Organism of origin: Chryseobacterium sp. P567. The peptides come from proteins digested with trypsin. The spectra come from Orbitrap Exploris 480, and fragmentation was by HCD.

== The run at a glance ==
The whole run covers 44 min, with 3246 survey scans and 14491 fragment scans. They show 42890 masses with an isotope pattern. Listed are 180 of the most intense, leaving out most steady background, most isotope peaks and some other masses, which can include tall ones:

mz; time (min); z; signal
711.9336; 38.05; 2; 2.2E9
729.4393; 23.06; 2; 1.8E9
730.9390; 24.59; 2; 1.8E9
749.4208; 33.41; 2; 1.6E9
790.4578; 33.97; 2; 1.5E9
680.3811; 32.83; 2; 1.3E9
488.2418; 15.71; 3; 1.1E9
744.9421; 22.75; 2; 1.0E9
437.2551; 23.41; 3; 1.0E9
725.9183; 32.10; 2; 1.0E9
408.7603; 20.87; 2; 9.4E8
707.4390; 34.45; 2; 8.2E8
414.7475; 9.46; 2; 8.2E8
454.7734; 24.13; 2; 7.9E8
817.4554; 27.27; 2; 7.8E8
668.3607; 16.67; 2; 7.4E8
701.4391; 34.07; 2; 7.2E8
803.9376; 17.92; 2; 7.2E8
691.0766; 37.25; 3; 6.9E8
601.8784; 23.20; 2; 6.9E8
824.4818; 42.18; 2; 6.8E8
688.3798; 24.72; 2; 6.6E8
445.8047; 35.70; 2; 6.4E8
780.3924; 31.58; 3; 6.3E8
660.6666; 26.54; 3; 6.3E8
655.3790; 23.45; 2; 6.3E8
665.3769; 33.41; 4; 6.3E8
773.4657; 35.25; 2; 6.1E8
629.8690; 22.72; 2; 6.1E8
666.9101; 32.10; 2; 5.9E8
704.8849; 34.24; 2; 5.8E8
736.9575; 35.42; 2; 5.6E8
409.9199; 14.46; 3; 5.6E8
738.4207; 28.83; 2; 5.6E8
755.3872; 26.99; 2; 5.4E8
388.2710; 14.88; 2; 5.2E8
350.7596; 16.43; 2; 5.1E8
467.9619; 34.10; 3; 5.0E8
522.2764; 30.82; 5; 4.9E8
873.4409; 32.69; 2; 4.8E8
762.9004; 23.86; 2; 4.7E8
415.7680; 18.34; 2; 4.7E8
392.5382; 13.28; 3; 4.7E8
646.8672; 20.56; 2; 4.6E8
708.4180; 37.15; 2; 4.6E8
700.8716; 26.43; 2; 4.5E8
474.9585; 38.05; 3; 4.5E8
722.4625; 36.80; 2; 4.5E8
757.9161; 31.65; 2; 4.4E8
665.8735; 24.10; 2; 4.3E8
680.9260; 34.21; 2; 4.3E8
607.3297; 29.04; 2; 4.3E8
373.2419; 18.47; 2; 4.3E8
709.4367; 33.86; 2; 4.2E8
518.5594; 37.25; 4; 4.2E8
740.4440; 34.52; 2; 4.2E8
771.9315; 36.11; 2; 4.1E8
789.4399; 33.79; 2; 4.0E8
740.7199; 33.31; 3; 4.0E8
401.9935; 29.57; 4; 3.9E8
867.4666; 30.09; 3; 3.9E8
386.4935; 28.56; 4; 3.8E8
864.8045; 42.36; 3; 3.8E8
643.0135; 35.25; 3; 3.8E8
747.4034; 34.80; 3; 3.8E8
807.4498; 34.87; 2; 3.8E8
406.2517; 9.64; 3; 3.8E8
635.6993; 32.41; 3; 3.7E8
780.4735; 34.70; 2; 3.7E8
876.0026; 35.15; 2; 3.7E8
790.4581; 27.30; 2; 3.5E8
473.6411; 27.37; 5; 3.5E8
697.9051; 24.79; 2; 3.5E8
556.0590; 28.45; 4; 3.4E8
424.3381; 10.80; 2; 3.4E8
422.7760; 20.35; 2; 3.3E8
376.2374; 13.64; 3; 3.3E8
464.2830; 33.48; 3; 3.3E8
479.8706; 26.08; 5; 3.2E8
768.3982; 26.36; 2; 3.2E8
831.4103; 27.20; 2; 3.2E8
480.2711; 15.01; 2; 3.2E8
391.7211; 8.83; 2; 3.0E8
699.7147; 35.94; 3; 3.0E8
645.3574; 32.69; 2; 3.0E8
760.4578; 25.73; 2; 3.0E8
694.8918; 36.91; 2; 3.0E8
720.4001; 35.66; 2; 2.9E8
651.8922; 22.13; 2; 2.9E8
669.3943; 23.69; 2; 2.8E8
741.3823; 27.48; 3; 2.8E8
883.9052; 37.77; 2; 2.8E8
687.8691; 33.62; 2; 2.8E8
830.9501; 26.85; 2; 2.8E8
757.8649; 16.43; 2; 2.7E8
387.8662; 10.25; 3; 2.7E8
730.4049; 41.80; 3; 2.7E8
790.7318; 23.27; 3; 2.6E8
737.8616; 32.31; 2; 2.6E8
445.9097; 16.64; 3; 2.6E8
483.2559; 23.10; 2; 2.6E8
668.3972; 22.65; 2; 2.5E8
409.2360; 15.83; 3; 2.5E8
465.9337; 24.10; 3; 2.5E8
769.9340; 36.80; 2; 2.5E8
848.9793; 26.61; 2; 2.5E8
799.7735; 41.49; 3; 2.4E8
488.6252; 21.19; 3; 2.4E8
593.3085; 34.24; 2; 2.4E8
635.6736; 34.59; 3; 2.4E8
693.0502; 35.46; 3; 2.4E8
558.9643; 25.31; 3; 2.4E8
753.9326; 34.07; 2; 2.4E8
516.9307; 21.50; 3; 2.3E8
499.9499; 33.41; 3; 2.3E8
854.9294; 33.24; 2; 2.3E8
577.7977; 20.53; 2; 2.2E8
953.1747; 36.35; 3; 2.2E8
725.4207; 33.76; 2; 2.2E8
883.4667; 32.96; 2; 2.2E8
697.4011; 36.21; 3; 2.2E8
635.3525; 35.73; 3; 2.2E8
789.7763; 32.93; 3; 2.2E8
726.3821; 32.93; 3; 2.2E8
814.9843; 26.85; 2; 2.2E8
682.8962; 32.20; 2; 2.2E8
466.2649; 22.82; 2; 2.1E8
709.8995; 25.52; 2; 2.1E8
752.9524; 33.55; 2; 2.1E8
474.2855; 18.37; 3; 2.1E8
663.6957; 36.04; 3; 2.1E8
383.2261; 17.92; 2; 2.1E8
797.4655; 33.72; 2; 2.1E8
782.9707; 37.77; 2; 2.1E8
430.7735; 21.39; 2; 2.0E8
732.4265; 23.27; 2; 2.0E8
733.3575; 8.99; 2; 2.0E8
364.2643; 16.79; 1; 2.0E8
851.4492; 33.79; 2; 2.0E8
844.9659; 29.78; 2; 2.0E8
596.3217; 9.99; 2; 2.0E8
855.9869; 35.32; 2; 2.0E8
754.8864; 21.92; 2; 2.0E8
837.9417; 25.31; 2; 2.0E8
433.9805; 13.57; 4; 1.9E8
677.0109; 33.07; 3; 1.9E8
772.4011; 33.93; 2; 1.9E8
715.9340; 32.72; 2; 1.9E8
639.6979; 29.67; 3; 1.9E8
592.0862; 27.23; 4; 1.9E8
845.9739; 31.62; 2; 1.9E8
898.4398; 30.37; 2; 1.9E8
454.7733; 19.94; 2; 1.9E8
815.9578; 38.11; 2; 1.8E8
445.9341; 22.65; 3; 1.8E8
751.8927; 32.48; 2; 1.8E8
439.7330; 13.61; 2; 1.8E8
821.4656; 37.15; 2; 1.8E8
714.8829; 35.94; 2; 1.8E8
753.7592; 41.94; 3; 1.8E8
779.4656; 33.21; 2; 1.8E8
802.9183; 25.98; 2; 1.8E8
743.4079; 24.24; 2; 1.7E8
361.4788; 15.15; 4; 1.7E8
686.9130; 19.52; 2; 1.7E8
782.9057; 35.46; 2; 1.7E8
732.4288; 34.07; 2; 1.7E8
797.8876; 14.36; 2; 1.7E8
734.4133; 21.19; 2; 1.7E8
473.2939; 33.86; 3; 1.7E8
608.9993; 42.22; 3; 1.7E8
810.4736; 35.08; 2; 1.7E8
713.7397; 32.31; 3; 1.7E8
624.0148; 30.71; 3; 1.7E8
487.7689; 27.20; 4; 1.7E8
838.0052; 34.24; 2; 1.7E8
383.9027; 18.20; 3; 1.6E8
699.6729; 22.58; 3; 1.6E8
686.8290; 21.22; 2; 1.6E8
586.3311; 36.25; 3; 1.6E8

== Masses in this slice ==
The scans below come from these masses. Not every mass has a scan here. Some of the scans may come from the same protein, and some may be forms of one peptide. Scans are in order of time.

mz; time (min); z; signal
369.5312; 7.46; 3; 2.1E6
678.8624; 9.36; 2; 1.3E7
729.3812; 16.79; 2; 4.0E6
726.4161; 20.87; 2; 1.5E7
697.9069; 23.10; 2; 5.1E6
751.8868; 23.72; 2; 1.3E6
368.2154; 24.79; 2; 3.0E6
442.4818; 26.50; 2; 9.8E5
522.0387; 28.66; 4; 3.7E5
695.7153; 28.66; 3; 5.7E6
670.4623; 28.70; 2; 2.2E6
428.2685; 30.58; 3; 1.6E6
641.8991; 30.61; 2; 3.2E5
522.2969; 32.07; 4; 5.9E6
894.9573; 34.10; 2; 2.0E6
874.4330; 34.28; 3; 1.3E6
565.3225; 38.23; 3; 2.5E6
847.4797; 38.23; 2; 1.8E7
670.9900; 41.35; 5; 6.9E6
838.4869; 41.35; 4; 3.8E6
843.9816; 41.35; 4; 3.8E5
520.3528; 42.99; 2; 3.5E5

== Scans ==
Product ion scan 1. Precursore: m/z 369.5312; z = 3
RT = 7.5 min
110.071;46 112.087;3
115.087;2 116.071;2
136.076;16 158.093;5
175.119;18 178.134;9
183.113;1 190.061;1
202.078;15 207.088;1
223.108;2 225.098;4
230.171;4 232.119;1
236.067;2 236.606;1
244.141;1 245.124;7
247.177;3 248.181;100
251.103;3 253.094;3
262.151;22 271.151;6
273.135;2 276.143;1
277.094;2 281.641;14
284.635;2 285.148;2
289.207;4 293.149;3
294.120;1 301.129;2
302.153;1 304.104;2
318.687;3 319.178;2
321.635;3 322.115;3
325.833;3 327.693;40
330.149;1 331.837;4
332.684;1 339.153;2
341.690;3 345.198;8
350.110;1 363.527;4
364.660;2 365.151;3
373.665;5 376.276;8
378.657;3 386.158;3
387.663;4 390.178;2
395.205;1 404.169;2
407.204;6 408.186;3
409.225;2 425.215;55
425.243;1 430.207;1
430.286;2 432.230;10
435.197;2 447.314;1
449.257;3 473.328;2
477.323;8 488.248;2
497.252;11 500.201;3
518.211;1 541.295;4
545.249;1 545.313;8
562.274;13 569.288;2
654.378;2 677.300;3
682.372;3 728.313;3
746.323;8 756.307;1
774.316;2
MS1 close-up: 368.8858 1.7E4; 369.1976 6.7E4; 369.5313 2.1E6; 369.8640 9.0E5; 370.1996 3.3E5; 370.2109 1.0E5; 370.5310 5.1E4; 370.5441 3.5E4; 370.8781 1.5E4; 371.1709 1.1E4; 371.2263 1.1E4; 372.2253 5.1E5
First choice: [TMT6plex]-ISDHYSR, confident, 98%
From: Branched-chain-amino-acid aminotransferase (EU348_21215, A0A411DT64, Chryseobacterium indologenes)
Annotation: 175.12 y1, 262.15 y2, 425.22 y3, 562.27 y4, 281.64 y4++, 677.30 y5, 339.15 y5++, 430.29 b2, 545.31 b3, 682.37 b4, 341.69 b4++, 158.09 y1-NH3, 244.14 y2-H2O, 245.12 y2-NH3, 407.20 y3-H2O, 408.19 y3-NH3, 545.25 y4-NH3, 330.15 y5-H2O++, 746.32 y6-H2O, 373.67 y6-H2O++, 332.68 b4-H2O++, 654.38 a4, 363.53 prec-H2O+++, 223.11 int YS-CO, 225.10 int DH-CO, 251.10 int YS, 253.09 int DH, 273.14 int HY-CO, 301.13 int HY, 110.07 imm(H), 112.09 imm(R-NH3), 136.08 imm(Y), 230.17 whole tag

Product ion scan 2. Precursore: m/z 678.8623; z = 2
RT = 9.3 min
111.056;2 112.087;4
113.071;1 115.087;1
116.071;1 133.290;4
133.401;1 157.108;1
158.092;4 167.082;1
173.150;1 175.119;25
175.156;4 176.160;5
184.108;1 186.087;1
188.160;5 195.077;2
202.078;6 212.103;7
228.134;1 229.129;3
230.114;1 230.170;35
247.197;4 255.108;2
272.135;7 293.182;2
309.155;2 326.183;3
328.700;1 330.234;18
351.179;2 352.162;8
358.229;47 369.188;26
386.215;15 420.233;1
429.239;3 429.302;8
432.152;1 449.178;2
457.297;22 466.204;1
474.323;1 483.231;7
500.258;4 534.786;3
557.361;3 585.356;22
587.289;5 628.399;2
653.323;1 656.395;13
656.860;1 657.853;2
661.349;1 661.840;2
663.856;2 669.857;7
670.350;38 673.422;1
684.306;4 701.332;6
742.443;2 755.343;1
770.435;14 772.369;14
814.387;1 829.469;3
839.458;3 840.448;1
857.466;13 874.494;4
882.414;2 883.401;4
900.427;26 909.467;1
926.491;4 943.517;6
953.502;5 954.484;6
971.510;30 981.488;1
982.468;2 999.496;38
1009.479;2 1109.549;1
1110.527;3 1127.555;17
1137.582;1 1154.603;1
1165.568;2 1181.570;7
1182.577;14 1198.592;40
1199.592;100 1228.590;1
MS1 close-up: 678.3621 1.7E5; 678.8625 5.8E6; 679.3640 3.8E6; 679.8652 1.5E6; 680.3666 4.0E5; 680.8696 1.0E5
First choice: [TMT6plex]-QVQANSNPNR, confident, 99%
From: Polysaccharide export protein (EU348_16760, A0A411DQV3, Chryseobacterium indologenes)
Annotation: 175.12 y1, 386.22 y3, 500.26 y4, 587.29 y5, 701.33 y6, 772.37 y7, 900.43 y8, 999.50 y9, 358.23 b1, 457.30 b2, 585.36 b3, 656.40 b4, 770.44 b5, 857.47 b6, 971.51 b7, 157.11 y1-H2O, 158.09 y1-NH3, 272.14 y2-NH3, 369.19 y3-NH3, 483.23 y4-NH3, 684.31 y6-NH3, 755.34 y7-NH3, 882.41 y8-H2O, 883.40 y8-NH3, 981.49 y9-H2O, 982.47 y9-NH3, 839.46 b6-H2O, 840.45 b6-NH3, 953.50 b7-H2O, 954.48 b7-NH3, 330.23 a1, 429.30 a2, 557.36 a3, 628.40 a4, 742.44 a5, 829.47 a6, 943.52 a7, 669.86 prec-H2O++, 670.35 prec-NH3++, 184.11 int NP-CO, 186.09 int AN, 212.10 int NP, 228.13 int VQ, 112.09 imm(R-NH3), 230.17 whole tag

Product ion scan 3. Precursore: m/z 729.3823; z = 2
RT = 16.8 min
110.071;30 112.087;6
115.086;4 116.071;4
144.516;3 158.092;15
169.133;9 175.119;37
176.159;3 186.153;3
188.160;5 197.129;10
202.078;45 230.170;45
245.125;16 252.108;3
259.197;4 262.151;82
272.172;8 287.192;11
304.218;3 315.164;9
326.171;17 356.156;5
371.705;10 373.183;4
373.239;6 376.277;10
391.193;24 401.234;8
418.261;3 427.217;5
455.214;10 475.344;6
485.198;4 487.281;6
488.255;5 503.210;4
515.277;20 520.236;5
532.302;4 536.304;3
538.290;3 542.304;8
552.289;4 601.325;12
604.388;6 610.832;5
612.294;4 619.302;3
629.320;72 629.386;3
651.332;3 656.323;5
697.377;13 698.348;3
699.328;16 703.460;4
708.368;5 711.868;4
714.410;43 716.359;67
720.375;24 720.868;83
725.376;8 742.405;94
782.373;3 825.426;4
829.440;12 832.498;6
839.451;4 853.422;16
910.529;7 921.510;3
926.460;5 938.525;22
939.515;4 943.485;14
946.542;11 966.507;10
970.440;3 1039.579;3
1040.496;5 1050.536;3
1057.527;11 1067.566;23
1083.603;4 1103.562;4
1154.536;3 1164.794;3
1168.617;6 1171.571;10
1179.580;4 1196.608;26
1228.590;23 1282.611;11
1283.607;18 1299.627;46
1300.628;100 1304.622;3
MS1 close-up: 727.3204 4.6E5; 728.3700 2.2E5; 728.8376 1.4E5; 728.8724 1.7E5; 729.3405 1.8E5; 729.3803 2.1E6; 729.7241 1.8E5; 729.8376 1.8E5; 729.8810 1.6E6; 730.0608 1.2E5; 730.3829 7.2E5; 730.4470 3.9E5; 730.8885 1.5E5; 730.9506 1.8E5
First choice: [TMT6plex]-GNNNLPVEESR, confident, 99%
From: Alpha-2-macroglobulin domain-containing protein (EU348_10055, A0A411DMB1, Chryseobacterium indologenes)
Annotation: 175.12 y1, 262.15 y2, 391.19 y3, 520.24 y4, 619.30 y5, 716.36 y6, 829.44 y7, 943.49 y8, 1057.53 y9, 1171.57 y10, 287.19 b1, 401.23 b2, 515.28 b3, 629.32 b4, 742.41 b5, 839.45 b6, 938.53 b7, 1067.57 b8, 1196.61 b9, 158.09 y1-NH3, 245.13 y2-NH3, 373.18 y3-H2O, 503.21 y4-NH3, 698.35 y6-H2O, 699.33 y6-NH3, 926.46 y8-NH3, 1040.50 y9-NH3, 1154.54 y10-NH3, 612.29 b4-NH3, 725.38 b5-NH3, 1050.54 b8-NH3, 1179.58 b9-NH3, 259.20 a1, 373.24 a2, 487.28 a3, 601.33 a4, 714.41 a5, 910.53 a7, 1039.58 a8, 1168.62 a9, 720.38 prec-H2O++, 720.87 prec-NH3++, 169.13 int PV-CO, 197.13 int PV, 326.17 int PVE, 455.21 int PVEE, 112.09 imm(R-NH3), 230.17 whole tag

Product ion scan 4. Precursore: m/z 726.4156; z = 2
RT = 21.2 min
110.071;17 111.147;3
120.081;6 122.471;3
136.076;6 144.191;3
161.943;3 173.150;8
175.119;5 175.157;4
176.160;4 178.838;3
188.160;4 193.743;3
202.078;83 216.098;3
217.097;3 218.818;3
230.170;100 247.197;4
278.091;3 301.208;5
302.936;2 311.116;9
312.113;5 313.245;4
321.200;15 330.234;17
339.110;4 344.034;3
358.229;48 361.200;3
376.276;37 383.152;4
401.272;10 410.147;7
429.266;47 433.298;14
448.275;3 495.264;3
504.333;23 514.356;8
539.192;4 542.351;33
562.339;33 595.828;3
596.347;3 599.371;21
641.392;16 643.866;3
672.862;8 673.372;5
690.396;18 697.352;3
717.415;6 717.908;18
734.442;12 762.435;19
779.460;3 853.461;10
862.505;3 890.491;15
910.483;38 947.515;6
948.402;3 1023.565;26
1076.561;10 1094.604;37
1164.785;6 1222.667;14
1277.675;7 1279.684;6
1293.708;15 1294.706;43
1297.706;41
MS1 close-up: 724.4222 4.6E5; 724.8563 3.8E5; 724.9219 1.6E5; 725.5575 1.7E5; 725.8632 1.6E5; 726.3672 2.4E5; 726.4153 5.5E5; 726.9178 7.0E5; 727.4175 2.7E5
First choice: [TMT6plex]-QALGYQGEK[TMT6plex], confident, 99%
From: Branched-chain-amino-acid aminotransferase (EU348_21215, A0A411DT64, Chryseobacterium indologenes)
Annotation: 376.28 y1, 562.34 y3, 690.40 y4, 853.46 y5, 910.48 y6, 1023.57 y7, 1094.60 y8, 358.23 b1, 429.27 b2, 542.35 b3, 599.37 b4, 762.44 b5, 890.49 b6, 947.52 b7, 1076.56 b8, 673.37 y4-NH3, 330.23 a1, 401.27 a2, 514.36 a3, 734.44 a5, 717.42 prec-H2O++, 717.91 prec-NH3++, 136.08 imm(Y), 230.17 whole tag

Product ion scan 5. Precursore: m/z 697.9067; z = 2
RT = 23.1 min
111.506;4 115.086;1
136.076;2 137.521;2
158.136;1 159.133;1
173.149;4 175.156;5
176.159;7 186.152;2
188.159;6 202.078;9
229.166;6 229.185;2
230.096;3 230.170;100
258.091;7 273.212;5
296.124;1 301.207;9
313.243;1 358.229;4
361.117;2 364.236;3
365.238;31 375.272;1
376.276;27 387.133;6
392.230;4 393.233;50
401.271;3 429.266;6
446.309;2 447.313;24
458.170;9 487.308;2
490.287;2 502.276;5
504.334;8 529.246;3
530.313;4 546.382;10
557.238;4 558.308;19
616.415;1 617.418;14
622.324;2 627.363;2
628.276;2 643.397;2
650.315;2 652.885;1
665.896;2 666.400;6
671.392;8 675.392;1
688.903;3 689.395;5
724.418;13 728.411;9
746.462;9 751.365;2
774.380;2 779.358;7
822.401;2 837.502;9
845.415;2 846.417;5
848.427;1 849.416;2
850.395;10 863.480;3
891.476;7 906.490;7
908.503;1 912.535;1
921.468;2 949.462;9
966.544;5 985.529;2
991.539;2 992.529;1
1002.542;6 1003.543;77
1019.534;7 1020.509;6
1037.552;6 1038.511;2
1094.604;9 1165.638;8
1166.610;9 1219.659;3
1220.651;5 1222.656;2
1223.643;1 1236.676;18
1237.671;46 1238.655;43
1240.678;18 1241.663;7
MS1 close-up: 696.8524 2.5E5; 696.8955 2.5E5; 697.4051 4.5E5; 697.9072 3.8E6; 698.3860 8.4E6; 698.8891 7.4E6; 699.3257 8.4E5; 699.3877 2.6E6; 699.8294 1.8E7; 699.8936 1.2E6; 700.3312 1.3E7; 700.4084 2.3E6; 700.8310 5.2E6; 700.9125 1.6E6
First choice: [TMT6plex]-AGAELGYQK[TMT6plex], confident, 99%
From: PorV/PorQ family protein (AOB46_18170, A0A0N0IUH9, Chryseobacterium indologenes)
Annotation: 376.28 y1, 504.33 y2, 724.42 y4, 837.50 y5, 966.54 y6, 1094.60 y8, 301.21 b1, 358.23 b2, 429.27 b3, 558.31 b4, 671.39 b5, 728.41 b6, 891.48 b7, 1019.53 b8, 487.31 y2-NH3, 273.21 a1, 401.27 a3, 530.31 a4, 643.40 a5, 863.48 a7, 991.54 a8, 688.90 prec-H2O++, 689.40 prec-NH3++, 136.08 imm(Y), 230.17 whole tag

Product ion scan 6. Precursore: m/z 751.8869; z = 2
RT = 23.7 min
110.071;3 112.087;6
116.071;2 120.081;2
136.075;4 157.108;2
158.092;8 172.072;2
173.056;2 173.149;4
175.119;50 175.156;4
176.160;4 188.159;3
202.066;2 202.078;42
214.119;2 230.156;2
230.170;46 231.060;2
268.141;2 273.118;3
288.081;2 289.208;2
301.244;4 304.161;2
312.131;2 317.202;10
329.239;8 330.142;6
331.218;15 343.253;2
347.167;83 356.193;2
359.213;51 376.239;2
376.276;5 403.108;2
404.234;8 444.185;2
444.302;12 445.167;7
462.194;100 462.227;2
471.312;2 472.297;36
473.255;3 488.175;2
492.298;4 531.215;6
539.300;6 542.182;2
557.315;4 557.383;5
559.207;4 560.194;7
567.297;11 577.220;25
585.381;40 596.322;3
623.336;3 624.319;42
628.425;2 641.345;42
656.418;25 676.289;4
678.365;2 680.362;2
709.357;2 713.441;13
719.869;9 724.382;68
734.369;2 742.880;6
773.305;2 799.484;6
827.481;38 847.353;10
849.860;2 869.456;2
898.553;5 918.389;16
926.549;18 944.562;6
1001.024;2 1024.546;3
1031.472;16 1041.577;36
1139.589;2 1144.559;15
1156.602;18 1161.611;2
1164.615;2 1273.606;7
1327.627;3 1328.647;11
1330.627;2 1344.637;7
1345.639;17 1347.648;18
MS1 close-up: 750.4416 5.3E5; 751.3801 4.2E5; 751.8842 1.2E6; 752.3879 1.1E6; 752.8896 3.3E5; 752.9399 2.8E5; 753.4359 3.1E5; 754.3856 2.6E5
First choice: [TMT6plex]-EILAGNVN[Deamidated]DGDR, confident, 99%
From: a variant or close relative of Chaperone protein ClpB (clpB, A0AAJ1R5T1, Chryseobacterium gambrini)
Annotation: 175.12 y1, 347.17 y3, 462.19 y4, 577.22 y5, 676.29 y6, 847.35 y8, 918.39 y9, 1031.47 y10, 1144.56 y11, 359.21 b1, 472.30 b2, 585.38 b3, 656.42 b4, 713.44 b5, 827.48 b6, 926.55 b7, 1041.58 b8, 1156.60 b9, 1328.65 b11, 157.11 y1-H2O, 158.09 y1-NH3, 273.12 y2-NH3, 330.14 y3-NH3, 444.19 y4-H2O, 445.17 y4-NH3, 559.21 y5-H2O, 560.19 y5-NH3, 773.31 y7-NH3, 1024.55 b8-NH3, 331.22 a1, 444.30 a2, 557.38 a3, 628.43 a4, 799.48 a6, 898.55 a7, 742.88 prec-H2O++, 172.07 int GN, 173.06 int DG, 214.12 int NV, 231.06 int N[Deamidated]D, 288.08 int N[Deamidated]DG, 356.19 int LAGN, 403.11 int N[Deamidated]DGD, 112.09 imm(R-NH3), 230.17 whole tag

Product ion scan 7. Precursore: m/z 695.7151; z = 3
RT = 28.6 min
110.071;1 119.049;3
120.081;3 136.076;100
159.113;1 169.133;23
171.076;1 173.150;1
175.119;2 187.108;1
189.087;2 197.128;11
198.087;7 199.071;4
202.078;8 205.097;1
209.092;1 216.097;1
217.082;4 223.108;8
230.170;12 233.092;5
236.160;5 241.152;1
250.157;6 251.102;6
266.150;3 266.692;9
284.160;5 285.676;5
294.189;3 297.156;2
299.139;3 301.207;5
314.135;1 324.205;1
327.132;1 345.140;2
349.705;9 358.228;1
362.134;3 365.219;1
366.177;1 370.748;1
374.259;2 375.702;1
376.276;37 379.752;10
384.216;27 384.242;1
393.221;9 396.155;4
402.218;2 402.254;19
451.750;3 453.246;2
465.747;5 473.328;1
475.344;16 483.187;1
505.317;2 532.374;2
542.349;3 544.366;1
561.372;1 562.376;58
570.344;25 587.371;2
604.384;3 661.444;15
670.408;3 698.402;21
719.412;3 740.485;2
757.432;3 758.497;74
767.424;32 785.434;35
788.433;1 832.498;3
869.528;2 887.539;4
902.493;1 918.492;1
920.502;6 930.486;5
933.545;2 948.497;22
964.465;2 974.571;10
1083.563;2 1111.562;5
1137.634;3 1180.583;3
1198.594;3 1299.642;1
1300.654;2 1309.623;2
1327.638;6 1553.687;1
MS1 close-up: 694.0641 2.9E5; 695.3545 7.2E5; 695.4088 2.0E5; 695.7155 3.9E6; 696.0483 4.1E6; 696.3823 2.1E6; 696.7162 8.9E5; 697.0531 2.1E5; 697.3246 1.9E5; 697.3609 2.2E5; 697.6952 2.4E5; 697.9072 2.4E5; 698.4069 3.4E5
First choice: [TMT6plex]-ATPAQSYYSEPVSVK[TMT6plex], confident, 99%
From: Branched-chain-amino-acid aminotransferase (EU348_21215, A0A411DT64, Chryseobacterium indologenes)
Annotation: 376.28 y1, 475.34 y2, 562.38 y3, 661.44 y4, 758.50 y5, 379.75 y5++, 887.54 y6, 974.57 y7, 1137.63 y8, 301.21 b1, 402.25 b2, 570.34 b4, 698.40 b5, 785.43 b6, 948.50 b7, 1111.56 b8, 1198.59 b9, 1327.64 b10, 544.37 y3-H2O, 740.49 y5-H2O, 370.75 y5-H2O++, 869.53 y6-H2O, 384.24 b2-H2O, 767.42 b6-H2O, 930.49 b7-H2O, 1180.58 b9-H2O, 1309.62 b10-H2O, 374.26 a2, 542.35 a4, 670.41 a5, 920.50 a7, 1083.56 a8, 1299.64 a10, 159.11 int VS-CO, 169.13 int PV-CO, 187.11 int VS, 189.09 int SE-CO, 197.13 int PV, 198.09 int QS-H2O, 199.07 int SE-H2O, 216.10 int QS, 217.08 int SE, 223.11 int SY-CO, 233.09 int SY-H2O, 251.10 int SY, 266.15 int PVS-H2O, 284.16 int PVS, 297.16 int PAQ, 299.14 int YY-CO, 314.14 int SEP, 327.13 int YY, 136.08 imm(Y), 230.17 whole tag, 1300.65 a10 13C

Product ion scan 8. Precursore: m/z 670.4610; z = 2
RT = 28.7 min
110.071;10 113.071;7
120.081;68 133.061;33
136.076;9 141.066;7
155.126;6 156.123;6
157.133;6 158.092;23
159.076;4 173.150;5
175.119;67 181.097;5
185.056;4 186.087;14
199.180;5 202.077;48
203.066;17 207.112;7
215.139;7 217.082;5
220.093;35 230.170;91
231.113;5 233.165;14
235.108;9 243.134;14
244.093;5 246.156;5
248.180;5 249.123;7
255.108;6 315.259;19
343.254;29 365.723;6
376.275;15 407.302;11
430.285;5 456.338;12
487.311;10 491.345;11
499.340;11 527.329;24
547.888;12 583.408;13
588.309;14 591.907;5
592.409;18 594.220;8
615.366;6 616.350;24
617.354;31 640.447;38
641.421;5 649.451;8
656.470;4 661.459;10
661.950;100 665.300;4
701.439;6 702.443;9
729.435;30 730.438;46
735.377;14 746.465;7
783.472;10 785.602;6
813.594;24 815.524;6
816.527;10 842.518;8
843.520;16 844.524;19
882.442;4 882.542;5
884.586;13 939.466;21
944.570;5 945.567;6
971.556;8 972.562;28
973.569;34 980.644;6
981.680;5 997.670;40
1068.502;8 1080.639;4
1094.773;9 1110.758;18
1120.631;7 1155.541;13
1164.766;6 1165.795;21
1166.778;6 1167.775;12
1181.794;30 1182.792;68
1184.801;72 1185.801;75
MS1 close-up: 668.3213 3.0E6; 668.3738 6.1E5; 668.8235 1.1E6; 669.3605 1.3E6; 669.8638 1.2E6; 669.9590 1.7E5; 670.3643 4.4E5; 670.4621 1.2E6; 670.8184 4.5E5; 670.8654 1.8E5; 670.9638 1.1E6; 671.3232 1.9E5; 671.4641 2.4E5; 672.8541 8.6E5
First choice: [TMT6plex]-ILK[TMT6plex]PALAR, confident, 99%
From: Chaperone protein ClpB (clpB, A0AAJ1R5T1, Chryseobacterium gambrini)
Annotation: 175.12 y1, 246.16 y2, 527.33 y5, 884.59 y6, 997.67 y7, 499.34 y7++, 343.25 b1, 456.34 b2, 813.59 b3, 981.68 b5, 491.35 b5++, 1094.77 b6, 547.89 b6++, 1165.80 b7, 583.41 b7++, 158.09 y1-NH3, 980.64 y7-NH3, 315.26 a1, 785.60 a3, 661.46 prec-H2O++, 661.95 prec-NH3++, 230.17 whole tag

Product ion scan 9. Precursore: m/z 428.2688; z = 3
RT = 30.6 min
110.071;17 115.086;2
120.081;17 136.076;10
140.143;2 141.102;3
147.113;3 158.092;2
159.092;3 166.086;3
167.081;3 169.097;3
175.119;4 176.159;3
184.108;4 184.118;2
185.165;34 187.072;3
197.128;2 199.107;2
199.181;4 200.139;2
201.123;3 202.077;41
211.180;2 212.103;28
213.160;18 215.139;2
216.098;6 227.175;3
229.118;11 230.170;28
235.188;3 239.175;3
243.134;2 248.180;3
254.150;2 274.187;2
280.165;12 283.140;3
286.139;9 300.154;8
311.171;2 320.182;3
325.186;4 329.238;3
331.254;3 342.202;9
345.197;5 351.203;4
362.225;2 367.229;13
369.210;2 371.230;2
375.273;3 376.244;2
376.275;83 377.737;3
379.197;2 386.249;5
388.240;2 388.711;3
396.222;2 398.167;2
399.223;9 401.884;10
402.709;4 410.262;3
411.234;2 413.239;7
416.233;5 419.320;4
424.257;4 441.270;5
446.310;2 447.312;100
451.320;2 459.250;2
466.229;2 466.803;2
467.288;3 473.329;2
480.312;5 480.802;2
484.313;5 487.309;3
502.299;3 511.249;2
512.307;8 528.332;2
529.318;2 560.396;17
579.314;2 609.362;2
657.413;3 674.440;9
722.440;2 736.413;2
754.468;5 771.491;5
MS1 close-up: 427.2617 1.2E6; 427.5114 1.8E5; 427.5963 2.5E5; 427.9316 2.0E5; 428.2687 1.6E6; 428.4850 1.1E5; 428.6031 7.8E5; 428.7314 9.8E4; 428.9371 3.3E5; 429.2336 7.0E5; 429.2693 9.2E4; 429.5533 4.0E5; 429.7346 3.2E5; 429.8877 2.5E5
First choice: VLLDAPNIAK[TMT6plex], confident, 99%
From: Chaperone protein ClpB (clpB, A0AAJ1R5T1, Chryseobacterium gambrini)
Annotation: 376.28 y1, 447.31 y2, 560.40 y3, 674.44 y4, 771.49 y5, 386.25 y5++, 213.16 b2, 441.27 b4, 512.31 b5, 609.36 b6, 657.41 y4-NH3, 754.47 y5-NH3, 377.74 y5-NH3++, 185.17 a2, 484.31 a5, 141.10 int AP-CO, 169.10 int AP, 184.11 int PN-CO, 187.07 int DA, 199.18 int LL-CO, 201.12 int LD-CO, 212.10 int PN, 227.18 int LL, 229.12 int LD, 283.14 int APN, 300.15 int LDA, 325.19 int PNI, 342.20 int LLD, 396.22 int APNI, 398.17 int DAPN, 413.24 int LLDA, 230.17 whole tag

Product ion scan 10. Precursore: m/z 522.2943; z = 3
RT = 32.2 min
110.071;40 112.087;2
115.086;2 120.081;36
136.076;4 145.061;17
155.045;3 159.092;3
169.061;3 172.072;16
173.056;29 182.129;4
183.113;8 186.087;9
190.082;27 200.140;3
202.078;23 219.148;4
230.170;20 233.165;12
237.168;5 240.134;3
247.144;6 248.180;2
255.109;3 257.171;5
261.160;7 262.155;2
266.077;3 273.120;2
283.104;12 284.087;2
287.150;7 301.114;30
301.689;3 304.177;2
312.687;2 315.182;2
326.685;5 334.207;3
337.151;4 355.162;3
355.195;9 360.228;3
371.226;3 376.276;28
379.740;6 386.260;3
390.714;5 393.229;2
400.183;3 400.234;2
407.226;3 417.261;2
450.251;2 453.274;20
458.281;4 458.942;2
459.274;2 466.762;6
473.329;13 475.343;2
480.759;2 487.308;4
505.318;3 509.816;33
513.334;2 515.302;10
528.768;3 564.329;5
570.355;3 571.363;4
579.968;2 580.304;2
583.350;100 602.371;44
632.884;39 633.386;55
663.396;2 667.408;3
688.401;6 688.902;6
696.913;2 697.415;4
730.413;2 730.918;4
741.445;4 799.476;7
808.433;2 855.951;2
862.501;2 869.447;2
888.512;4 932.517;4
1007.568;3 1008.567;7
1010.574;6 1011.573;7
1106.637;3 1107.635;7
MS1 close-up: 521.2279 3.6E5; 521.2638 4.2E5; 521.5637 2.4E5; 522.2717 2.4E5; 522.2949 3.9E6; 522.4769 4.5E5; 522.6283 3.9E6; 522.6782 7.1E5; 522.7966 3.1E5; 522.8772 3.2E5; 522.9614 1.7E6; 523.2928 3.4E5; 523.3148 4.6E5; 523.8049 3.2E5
First choice: DGQVFLFRPEK[TMT6plex], confident, 99%
From: Branched-chain-amino-acid aminotransferase (EU348_21215, A0A411DT64, Chryseobacterium indologenes)
Annotation: 376.28 y1, 505.32 y2, 602.37 y3, 301.69 y3++, 379.74 y4++, 453.27 y5++, 509.82 y6++, 583.35 y7++, 632.88 y8++, 696.91 y9++, 173.06 b2, 301.11 b3, 400.18 b4, 487.31 y2-H2O, 741.45 y4-NH3, 371.23 y4-NH3++, 888.51 y5-NH3, 688.40 y9-NH3++, 155.05 b2-H2O, 283.10 b3-H2O, 284.09 b3-NH3, 145.06 a2, 273.12 a3, 186.09 int GQ, 219.15 int VF-CO, 233.17 int FL-CO, 247.14 int VF, 261.16 int FL, 304.18 int FR, 360.23 int VFL, 417.26 int LFR, 564.33 int FLFR, 112.09 imm(R-NH3), 120.08 imm(F), 230.17 whole tag, 633.39 y8++ 13C, 688.90 y9-NH3++ 13C

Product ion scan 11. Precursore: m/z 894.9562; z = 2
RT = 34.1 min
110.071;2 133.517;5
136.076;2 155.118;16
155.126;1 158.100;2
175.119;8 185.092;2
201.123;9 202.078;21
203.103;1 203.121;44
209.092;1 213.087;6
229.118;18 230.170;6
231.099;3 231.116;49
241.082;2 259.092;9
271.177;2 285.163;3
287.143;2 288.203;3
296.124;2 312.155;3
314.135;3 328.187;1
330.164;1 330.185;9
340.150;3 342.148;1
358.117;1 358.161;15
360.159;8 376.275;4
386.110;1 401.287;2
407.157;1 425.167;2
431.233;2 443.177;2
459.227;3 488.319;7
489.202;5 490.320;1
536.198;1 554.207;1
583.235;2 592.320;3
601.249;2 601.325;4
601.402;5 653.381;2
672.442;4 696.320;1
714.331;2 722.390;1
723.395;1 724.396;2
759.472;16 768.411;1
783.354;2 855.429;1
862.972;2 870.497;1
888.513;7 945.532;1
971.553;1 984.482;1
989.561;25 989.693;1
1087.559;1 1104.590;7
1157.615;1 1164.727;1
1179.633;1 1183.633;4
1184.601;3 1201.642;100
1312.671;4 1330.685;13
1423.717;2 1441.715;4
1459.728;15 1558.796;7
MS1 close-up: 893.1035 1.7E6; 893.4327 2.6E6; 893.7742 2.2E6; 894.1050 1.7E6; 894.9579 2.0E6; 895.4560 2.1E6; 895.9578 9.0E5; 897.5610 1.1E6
First choice: VMVEEPDTESAISILR, confident, 99%
From: Chaperone protein ClpB (clpB, A0AAJ1R5T1, Chryseobacterium gambrini)
Annotation: 175.12 y1, 288.20 y2, 401.29 y3, 488.32 y4, 601.40 y5, 672.44 y6, 759.47 y7, 888.51 y8, 989.56 y9, 1104.59 y10, 1201.64 y11, 601.33 y11++, 1330.69 y12, 1459.73 y13, 1558.80 y14, 231.12 b2, 330.19 b3, 459.23 b4, 271.18 y2-NH3, 870.50 y8-H2O, 971.55 y9-H2O, 1087.56 y10-NH3, 1183.63 y11-H2O, 592.32 y11-H2O++, 1312.67 y12-H2O, 1441.72 y13-H2O, 203.12 a2, 431.23 a4, 185.09 int PD-CO, 201.12 int IS, 203.10 int TE-CO, 213.09 int PD, 229.12 int VE, 231.10 int TE, 241.08 int EE-H2O, 259.09 int EE, 296.12 int PDT-H2O, 314.14 int PDT, 340.15 int VEE-H2O, 342.15 int MVE-H2O, 358.16 int VEE, 360.16 int MVE, 443.18 int EPDT, 489.20 int MVEE, 601.25 int PDTESA

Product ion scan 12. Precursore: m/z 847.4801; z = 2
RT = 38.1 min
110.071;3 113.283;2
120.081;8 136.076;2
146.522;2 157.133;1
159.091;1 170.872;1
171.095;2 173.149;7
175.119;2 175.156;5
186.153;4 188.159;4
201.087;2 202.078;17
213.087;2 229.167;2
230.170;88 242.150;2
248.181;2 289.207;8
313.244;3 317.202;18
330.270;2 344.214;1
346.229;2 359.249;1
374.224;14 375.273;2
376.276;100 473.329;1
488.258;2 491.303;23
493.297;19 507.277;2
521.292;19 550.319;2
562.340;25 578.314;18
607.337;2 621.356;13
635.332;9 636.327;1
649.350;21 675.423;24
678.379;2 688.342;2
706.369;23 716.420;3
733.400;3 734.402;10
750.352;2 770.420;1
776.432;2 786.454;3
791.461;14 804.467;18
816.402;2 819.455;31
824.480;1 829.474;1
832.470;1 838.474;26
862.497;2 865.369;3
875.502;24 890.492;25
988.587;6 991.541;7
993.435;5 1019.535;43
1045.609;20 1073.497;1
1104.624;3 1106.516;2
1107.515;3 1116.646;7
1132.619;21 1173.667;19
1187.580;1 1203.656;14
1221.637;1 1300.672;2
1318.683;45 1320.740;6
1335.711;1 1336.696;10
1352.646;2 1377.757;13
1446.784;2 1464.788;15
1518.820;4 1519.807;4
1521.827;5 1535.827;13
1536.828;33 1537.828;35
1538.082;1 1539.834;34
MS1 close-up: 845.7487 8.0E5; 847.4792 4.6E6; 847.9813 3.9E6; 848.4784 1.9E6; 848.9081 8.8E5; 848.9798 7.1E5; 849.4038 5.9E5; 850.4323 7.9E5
First choice: [TMT6plex]-SGFGAGLAELADK[TMT6plex], confident, 99%
From: Transketolase (AOB46_15695, A0A0N0IV66, Chryseobacterium indologenes)
Annotation: 376.28 y1, 491.30 y2, 562.34 y3, 675.42 y4, 804.47 y5, 875.50 y6, 988.59 y7, 1045.61 y8, 1116.65 y9, 1173.67 y10, 1320.74 y11, 1377.76 y12, 317.20 b1, 374.22 b2, 521.29 b3, 578.31 b4, 649.35 b5, 706.37 b6, 819.46 b7, 890.49 b8, 1019.54 b9, 1132.62 b10, 1203.66 b11, 1318.68 b12, 359.25 y1-NH3, 786.45 y5-H2O, 550.32 y9-NH3++, 1300.67 b12-H2O, 289.21 a1, 346.23 a2, 493.30 a3, 621.36 a5, 678.38 a6, 791.46 a7, 862.50 a8, 991.54 a9, 1104.62 a10, 838.47 prec-H2O++, 201.09 int AE, 242.15 int AGL, 120.08 imm(F), 230.17 whole tag

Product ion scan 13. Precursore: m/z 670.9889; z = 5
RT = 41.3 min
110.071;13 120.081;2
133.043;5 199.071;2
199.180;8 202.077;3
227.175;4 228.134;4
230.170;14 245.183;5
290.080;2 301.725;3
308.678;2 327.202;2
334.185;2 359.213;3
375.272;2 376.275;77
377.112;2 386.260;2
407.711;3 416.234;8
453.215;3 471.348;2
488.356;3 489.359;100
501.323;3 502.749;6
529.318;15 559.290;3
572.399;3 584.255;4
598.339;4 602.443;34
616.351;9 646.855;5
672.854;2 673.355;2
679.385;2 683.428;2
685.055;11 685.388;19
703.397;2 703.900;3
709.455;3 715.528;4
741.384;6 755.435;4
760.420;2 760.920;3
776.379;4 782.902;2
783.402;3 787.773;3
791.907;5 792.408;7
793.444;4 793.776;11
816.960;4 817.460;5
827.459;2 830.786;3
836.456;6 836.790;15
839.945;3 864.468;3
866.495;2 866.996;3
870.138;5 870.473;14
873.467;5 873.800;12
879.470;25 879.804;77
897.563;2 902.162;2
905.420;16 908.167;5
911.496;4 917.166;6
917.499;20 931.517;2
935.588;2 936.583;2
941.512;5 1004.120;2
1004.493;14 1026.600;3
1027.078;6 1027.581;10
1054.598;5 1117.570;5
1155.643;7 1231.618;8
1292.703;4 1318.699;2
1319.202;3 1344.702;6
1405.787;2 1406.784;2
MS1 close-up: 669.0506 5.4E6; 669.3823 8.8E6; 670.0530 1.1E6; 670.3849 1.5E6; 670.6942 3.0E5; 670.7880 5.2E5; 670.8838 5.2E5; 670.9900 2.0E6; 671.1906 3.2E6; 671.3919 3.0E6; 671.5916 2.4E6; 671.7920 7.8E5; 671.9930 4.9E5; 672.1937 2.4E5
First choice: [TMT6plex]-EGISC[Carbamidomethyl]EVINIHTIK[TMT6plex]PLDEEIILK[TMT6plex], confident, 99%
From: Transketolase (AOB46_15695, A0A0N0IV66, Chryseobacterium indologenes)
Annotation: 376.28 y1, 489.36 y2, 245.18 y2++, 602.44 y3, 301.73 y3++, 715.53 y4, 935.59 y12++, 1004.12 y13++, 359.21 b1, 416.23 b2, 529.32 b3, 616.35 b4, 776.38 b5, 905.42 b6, 1004.49 b7, 1117.57 b8, 1231.62 b9, 1344.70 b10, 741.38 b11++, 791.91 b12++, 1027.08 b14++, 685.06 b14+++, 793.44 b17+++, 836.46 b18+++, 1318.70 b19++, 879.47 b19+++, 917.17 b20+++, 471.35 y2-H2O, 598.34 b4-H2O, 782.90 b12-H2O++, 783.40 b12-NH3++, 501.32 a3, 199.18 int II-CO, 227.18 int II, 228.13 int IN, 290.08 int C[Carbamidomethyl]E, 327.20 int VIN, 377.11 int SC[Carbamidomethyl]E, 572.40 int TIK[TMT6plex], 584.26 int PLDEE, 683.43 int K[TMT6plex]PLD, 709.46 int HTIK[TMT6plex], 110.07 imm(H), 133.04 imm(C(cam)), 230.17 whole tag, 685.39 b14+++ 13C, 792.41 b12++ 13C, 793.78 b17+++ 13C, 836.79 b18+++ 13C, 1027.58 b14++ 13C, 1319.20 b19++ 13C

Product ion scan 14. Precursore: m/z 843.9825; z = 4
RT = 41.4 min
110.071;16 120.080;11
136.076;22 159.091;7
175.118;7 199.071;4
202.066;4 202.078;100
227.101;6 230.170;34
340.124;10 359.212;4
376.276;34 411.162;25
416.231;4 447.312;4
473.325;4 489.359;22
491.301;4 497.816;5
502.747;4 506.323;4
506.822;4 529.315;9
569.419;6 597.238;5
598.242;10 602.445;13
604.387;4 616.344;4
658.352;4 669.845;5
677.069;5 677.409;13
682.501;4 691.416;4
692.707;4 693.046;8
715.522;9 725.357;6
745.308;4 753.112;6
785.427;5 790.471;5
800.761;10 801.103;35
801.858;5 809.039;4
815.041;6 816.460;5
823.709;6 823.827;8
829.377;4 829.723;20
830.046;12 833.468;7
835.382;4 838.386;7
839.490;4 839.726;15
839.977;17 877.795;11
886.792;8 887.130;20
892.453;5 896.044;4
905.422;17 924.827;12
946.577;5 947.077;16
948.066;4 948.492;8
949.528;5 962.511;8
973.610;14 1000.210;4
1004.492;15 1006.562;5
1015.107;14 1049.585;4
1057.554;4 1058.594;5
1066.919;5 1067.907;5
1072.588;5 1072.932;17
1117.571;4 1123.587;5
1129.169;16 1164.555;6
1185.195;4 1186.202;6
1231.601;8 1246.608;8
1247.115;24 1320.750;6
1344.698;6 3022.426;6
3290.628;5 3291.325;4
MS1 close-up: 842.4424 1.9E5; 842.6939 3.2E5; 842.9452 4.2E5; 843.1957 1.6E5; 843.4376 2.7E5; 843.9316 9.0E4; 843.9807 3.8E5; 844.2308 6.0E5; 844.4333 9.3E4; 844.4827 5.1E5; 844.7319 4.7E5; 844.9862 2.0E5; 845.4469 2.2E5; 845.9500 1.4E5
Compared with scan 13, this peptide measures about 21.99 Da heavier. The peaks in common include that scan's b7, b8, b9, b10, y1, y2, y3 and y4. Moved by the same mass, divided by the ion's charge: that scan's b17+++ to 800.76, b19+++ to 886.79, y12++ to 946.58, y13++ to 1015.11.
First choice: [TMT6plex]-EGISC[Carbamidomethyl]EVINIHTIK[TMT6plex]PLDEEIILK[TMT6plex] + a sodium ion in place of a proton (+21.982 Da) (site open), fairly confident, 90%
From: Transketolase (AOB46_15695, A0A0N0IV66, Chryseobacterium indologenes)
Annotation: 376.28 y1, 489.36 y2, 602.45 y3, 715.52 y4, 973.61 y6, 1320.75 y9, 896.04 y11++, 946.58 y12++, 1015.11 y13++, 677.07 y13+++, 1185.20 y16++, 790.47 y16+++, 359.21 b1, 416.23 b2, 529.32 b3, 616.34 b4, 905.42 b6, 1004.49 b7, 1117.57 b8, 1231.60 b9, 1344.70 b10, 800.76 b17+++, 886.79 b19+++, 839.49 prec-H2O++++, 839.73 prec-NH3++++, 110.07 imm(H), 230.17 whole tag, 839.98 prec-NH3++++ 13C, 887.13 b19+++ 13C

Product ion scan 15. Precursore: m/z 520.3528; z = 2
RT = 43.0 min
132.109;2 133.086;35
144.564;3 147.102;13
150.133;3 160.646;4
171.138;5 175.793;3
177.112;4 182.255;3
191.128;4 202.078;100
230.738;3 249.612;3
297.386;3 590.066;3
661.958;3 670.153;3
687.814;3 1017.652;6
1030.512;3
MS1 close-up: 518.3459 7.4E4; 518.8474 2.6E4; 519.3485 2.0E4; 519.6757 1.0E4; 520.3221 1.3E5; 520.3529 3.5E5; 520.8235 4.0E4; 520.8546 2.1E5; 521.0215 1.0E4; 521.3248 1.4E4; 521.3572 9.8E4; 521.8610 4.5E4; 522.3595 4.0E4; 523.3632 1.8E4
First choice: unidentified

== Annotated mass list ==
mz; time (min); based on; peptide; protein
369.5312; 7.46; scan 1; [TMT6plex]-ISDHYSR; Branched-chain-amino-acid aminotransferase (A0A411DT64)
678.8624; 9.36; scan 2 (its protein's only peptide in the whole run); [TMT6plex]-QVQANSNPNR; Polysaccharide export protein (A0A411DQV3) (rests on one peptide)
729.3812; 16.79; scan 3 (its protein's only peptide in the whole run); [TMT6plex]-GNNNLPVEESR; Alpha-2-macroglobulin domain-containing protein (A0A411DMB1) (rests on one peptide)
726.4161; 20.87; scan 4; [TMT6plex]-QALGYQGEK[TMT6plex]; Branched-chain-amino-acid aminotransferase (A0A411DT64)
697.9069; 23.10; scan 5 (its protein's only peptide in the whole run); [TMT6plex]-AGAELGYQK[TMT6plex]; PorV/PorQ family protein (A0A0N0IUH9) (rests on one peptide)
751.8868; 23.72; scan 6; [TMT6plex]-EILAGNVN[Deamidated]DGDR; a variant or close relative of clpB
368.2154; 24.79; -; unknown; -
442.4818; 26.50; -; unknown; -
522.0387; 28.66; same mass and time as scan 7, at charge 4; [TMT6plex]-ATPAQSYYSEPVSVK[TMT6plex]; Branched-chain-amino-acid aminotransferase (A0A411DT64)
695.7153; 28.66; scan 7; [TMT6plex]-ATPAQSYYSEPVSVK[TMT6plex]; Branched-chain-amino-acid aminotransferase (A0A411DT64)
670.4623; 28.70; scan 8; [TMT6plex]-ILK[TMT6plex]PALAR; clpB
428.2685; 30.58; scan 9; VLLDAPNIAK[TMT6plex]; clpB
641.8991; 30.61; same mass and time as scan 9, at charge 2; VLLDAPNIAK[TMT6plex]; clpB
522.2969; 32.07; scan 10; DGQVFLFRPEK[TMT6plex]; Branched-chain-amino-acid aminotransferase (A0A411DT64)
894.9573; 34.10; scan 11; VMVEEPDTESAISILR; clpB
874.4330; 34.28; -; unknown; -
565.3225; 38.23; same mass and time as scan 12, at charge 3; [TMT6plex]-SGFGAGLAELADK[TMT6plex]; Transketolase (A0A0N0IV66)
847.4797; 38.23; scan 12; [TMT6plex]-SGFGAGLAELADK[TMT6plex]; Transketolase (A0A0N0IV66)
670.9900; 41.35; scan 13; [TMT6plex]-EGISC[Carbamidomethyl]EVINIHTIK[TMT6plex]PLDEEIILK[TMT6plex]; Transketolase (A0A0N0IV66)
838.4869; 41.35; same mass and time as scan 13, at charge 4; [TMT6plex]-EGISC[Carbamidomethyl]EVINIHTIK[TMT6plex]PLDEEIILK[TMT6plex]; Transketolase (A0A0N0IV66)
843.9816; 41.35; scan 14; [TMT6plex]-EGISC[Carbamidomethyl]EVINIHTIK[TMT6plex]PLDEEIILK[TMT6plex] + a sodium ion in place of a proton (+21.982 Da) (site open); Transketolase (A0A0N0IV66)
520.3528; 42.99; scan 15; unknown; -

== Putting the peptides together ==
- Scans 1, 4, 7 and 10: 4 peptides of Branched-chain-amino-acid aminotransferase (EU348_21215, A0A411DT64, Chryseobacterium indologenes). These scans cover residues 76-86, 158-179 and 303-311 of its 356 residues.
- Scans 6, 8, 9 and 11: 4 peptides of Chaperone protein ClpB (clpB, A0AAJ1R5T1, Chryseobacterium gambrini) or of its close relatives.
- Scans 12, 13 and 14: 2 peptides of Transketolase (AOB46_15695, A0A0N0IV66, Chryseobacterium indologenes). These scans cover residues 13-25 and 218-240 of its 315 residues.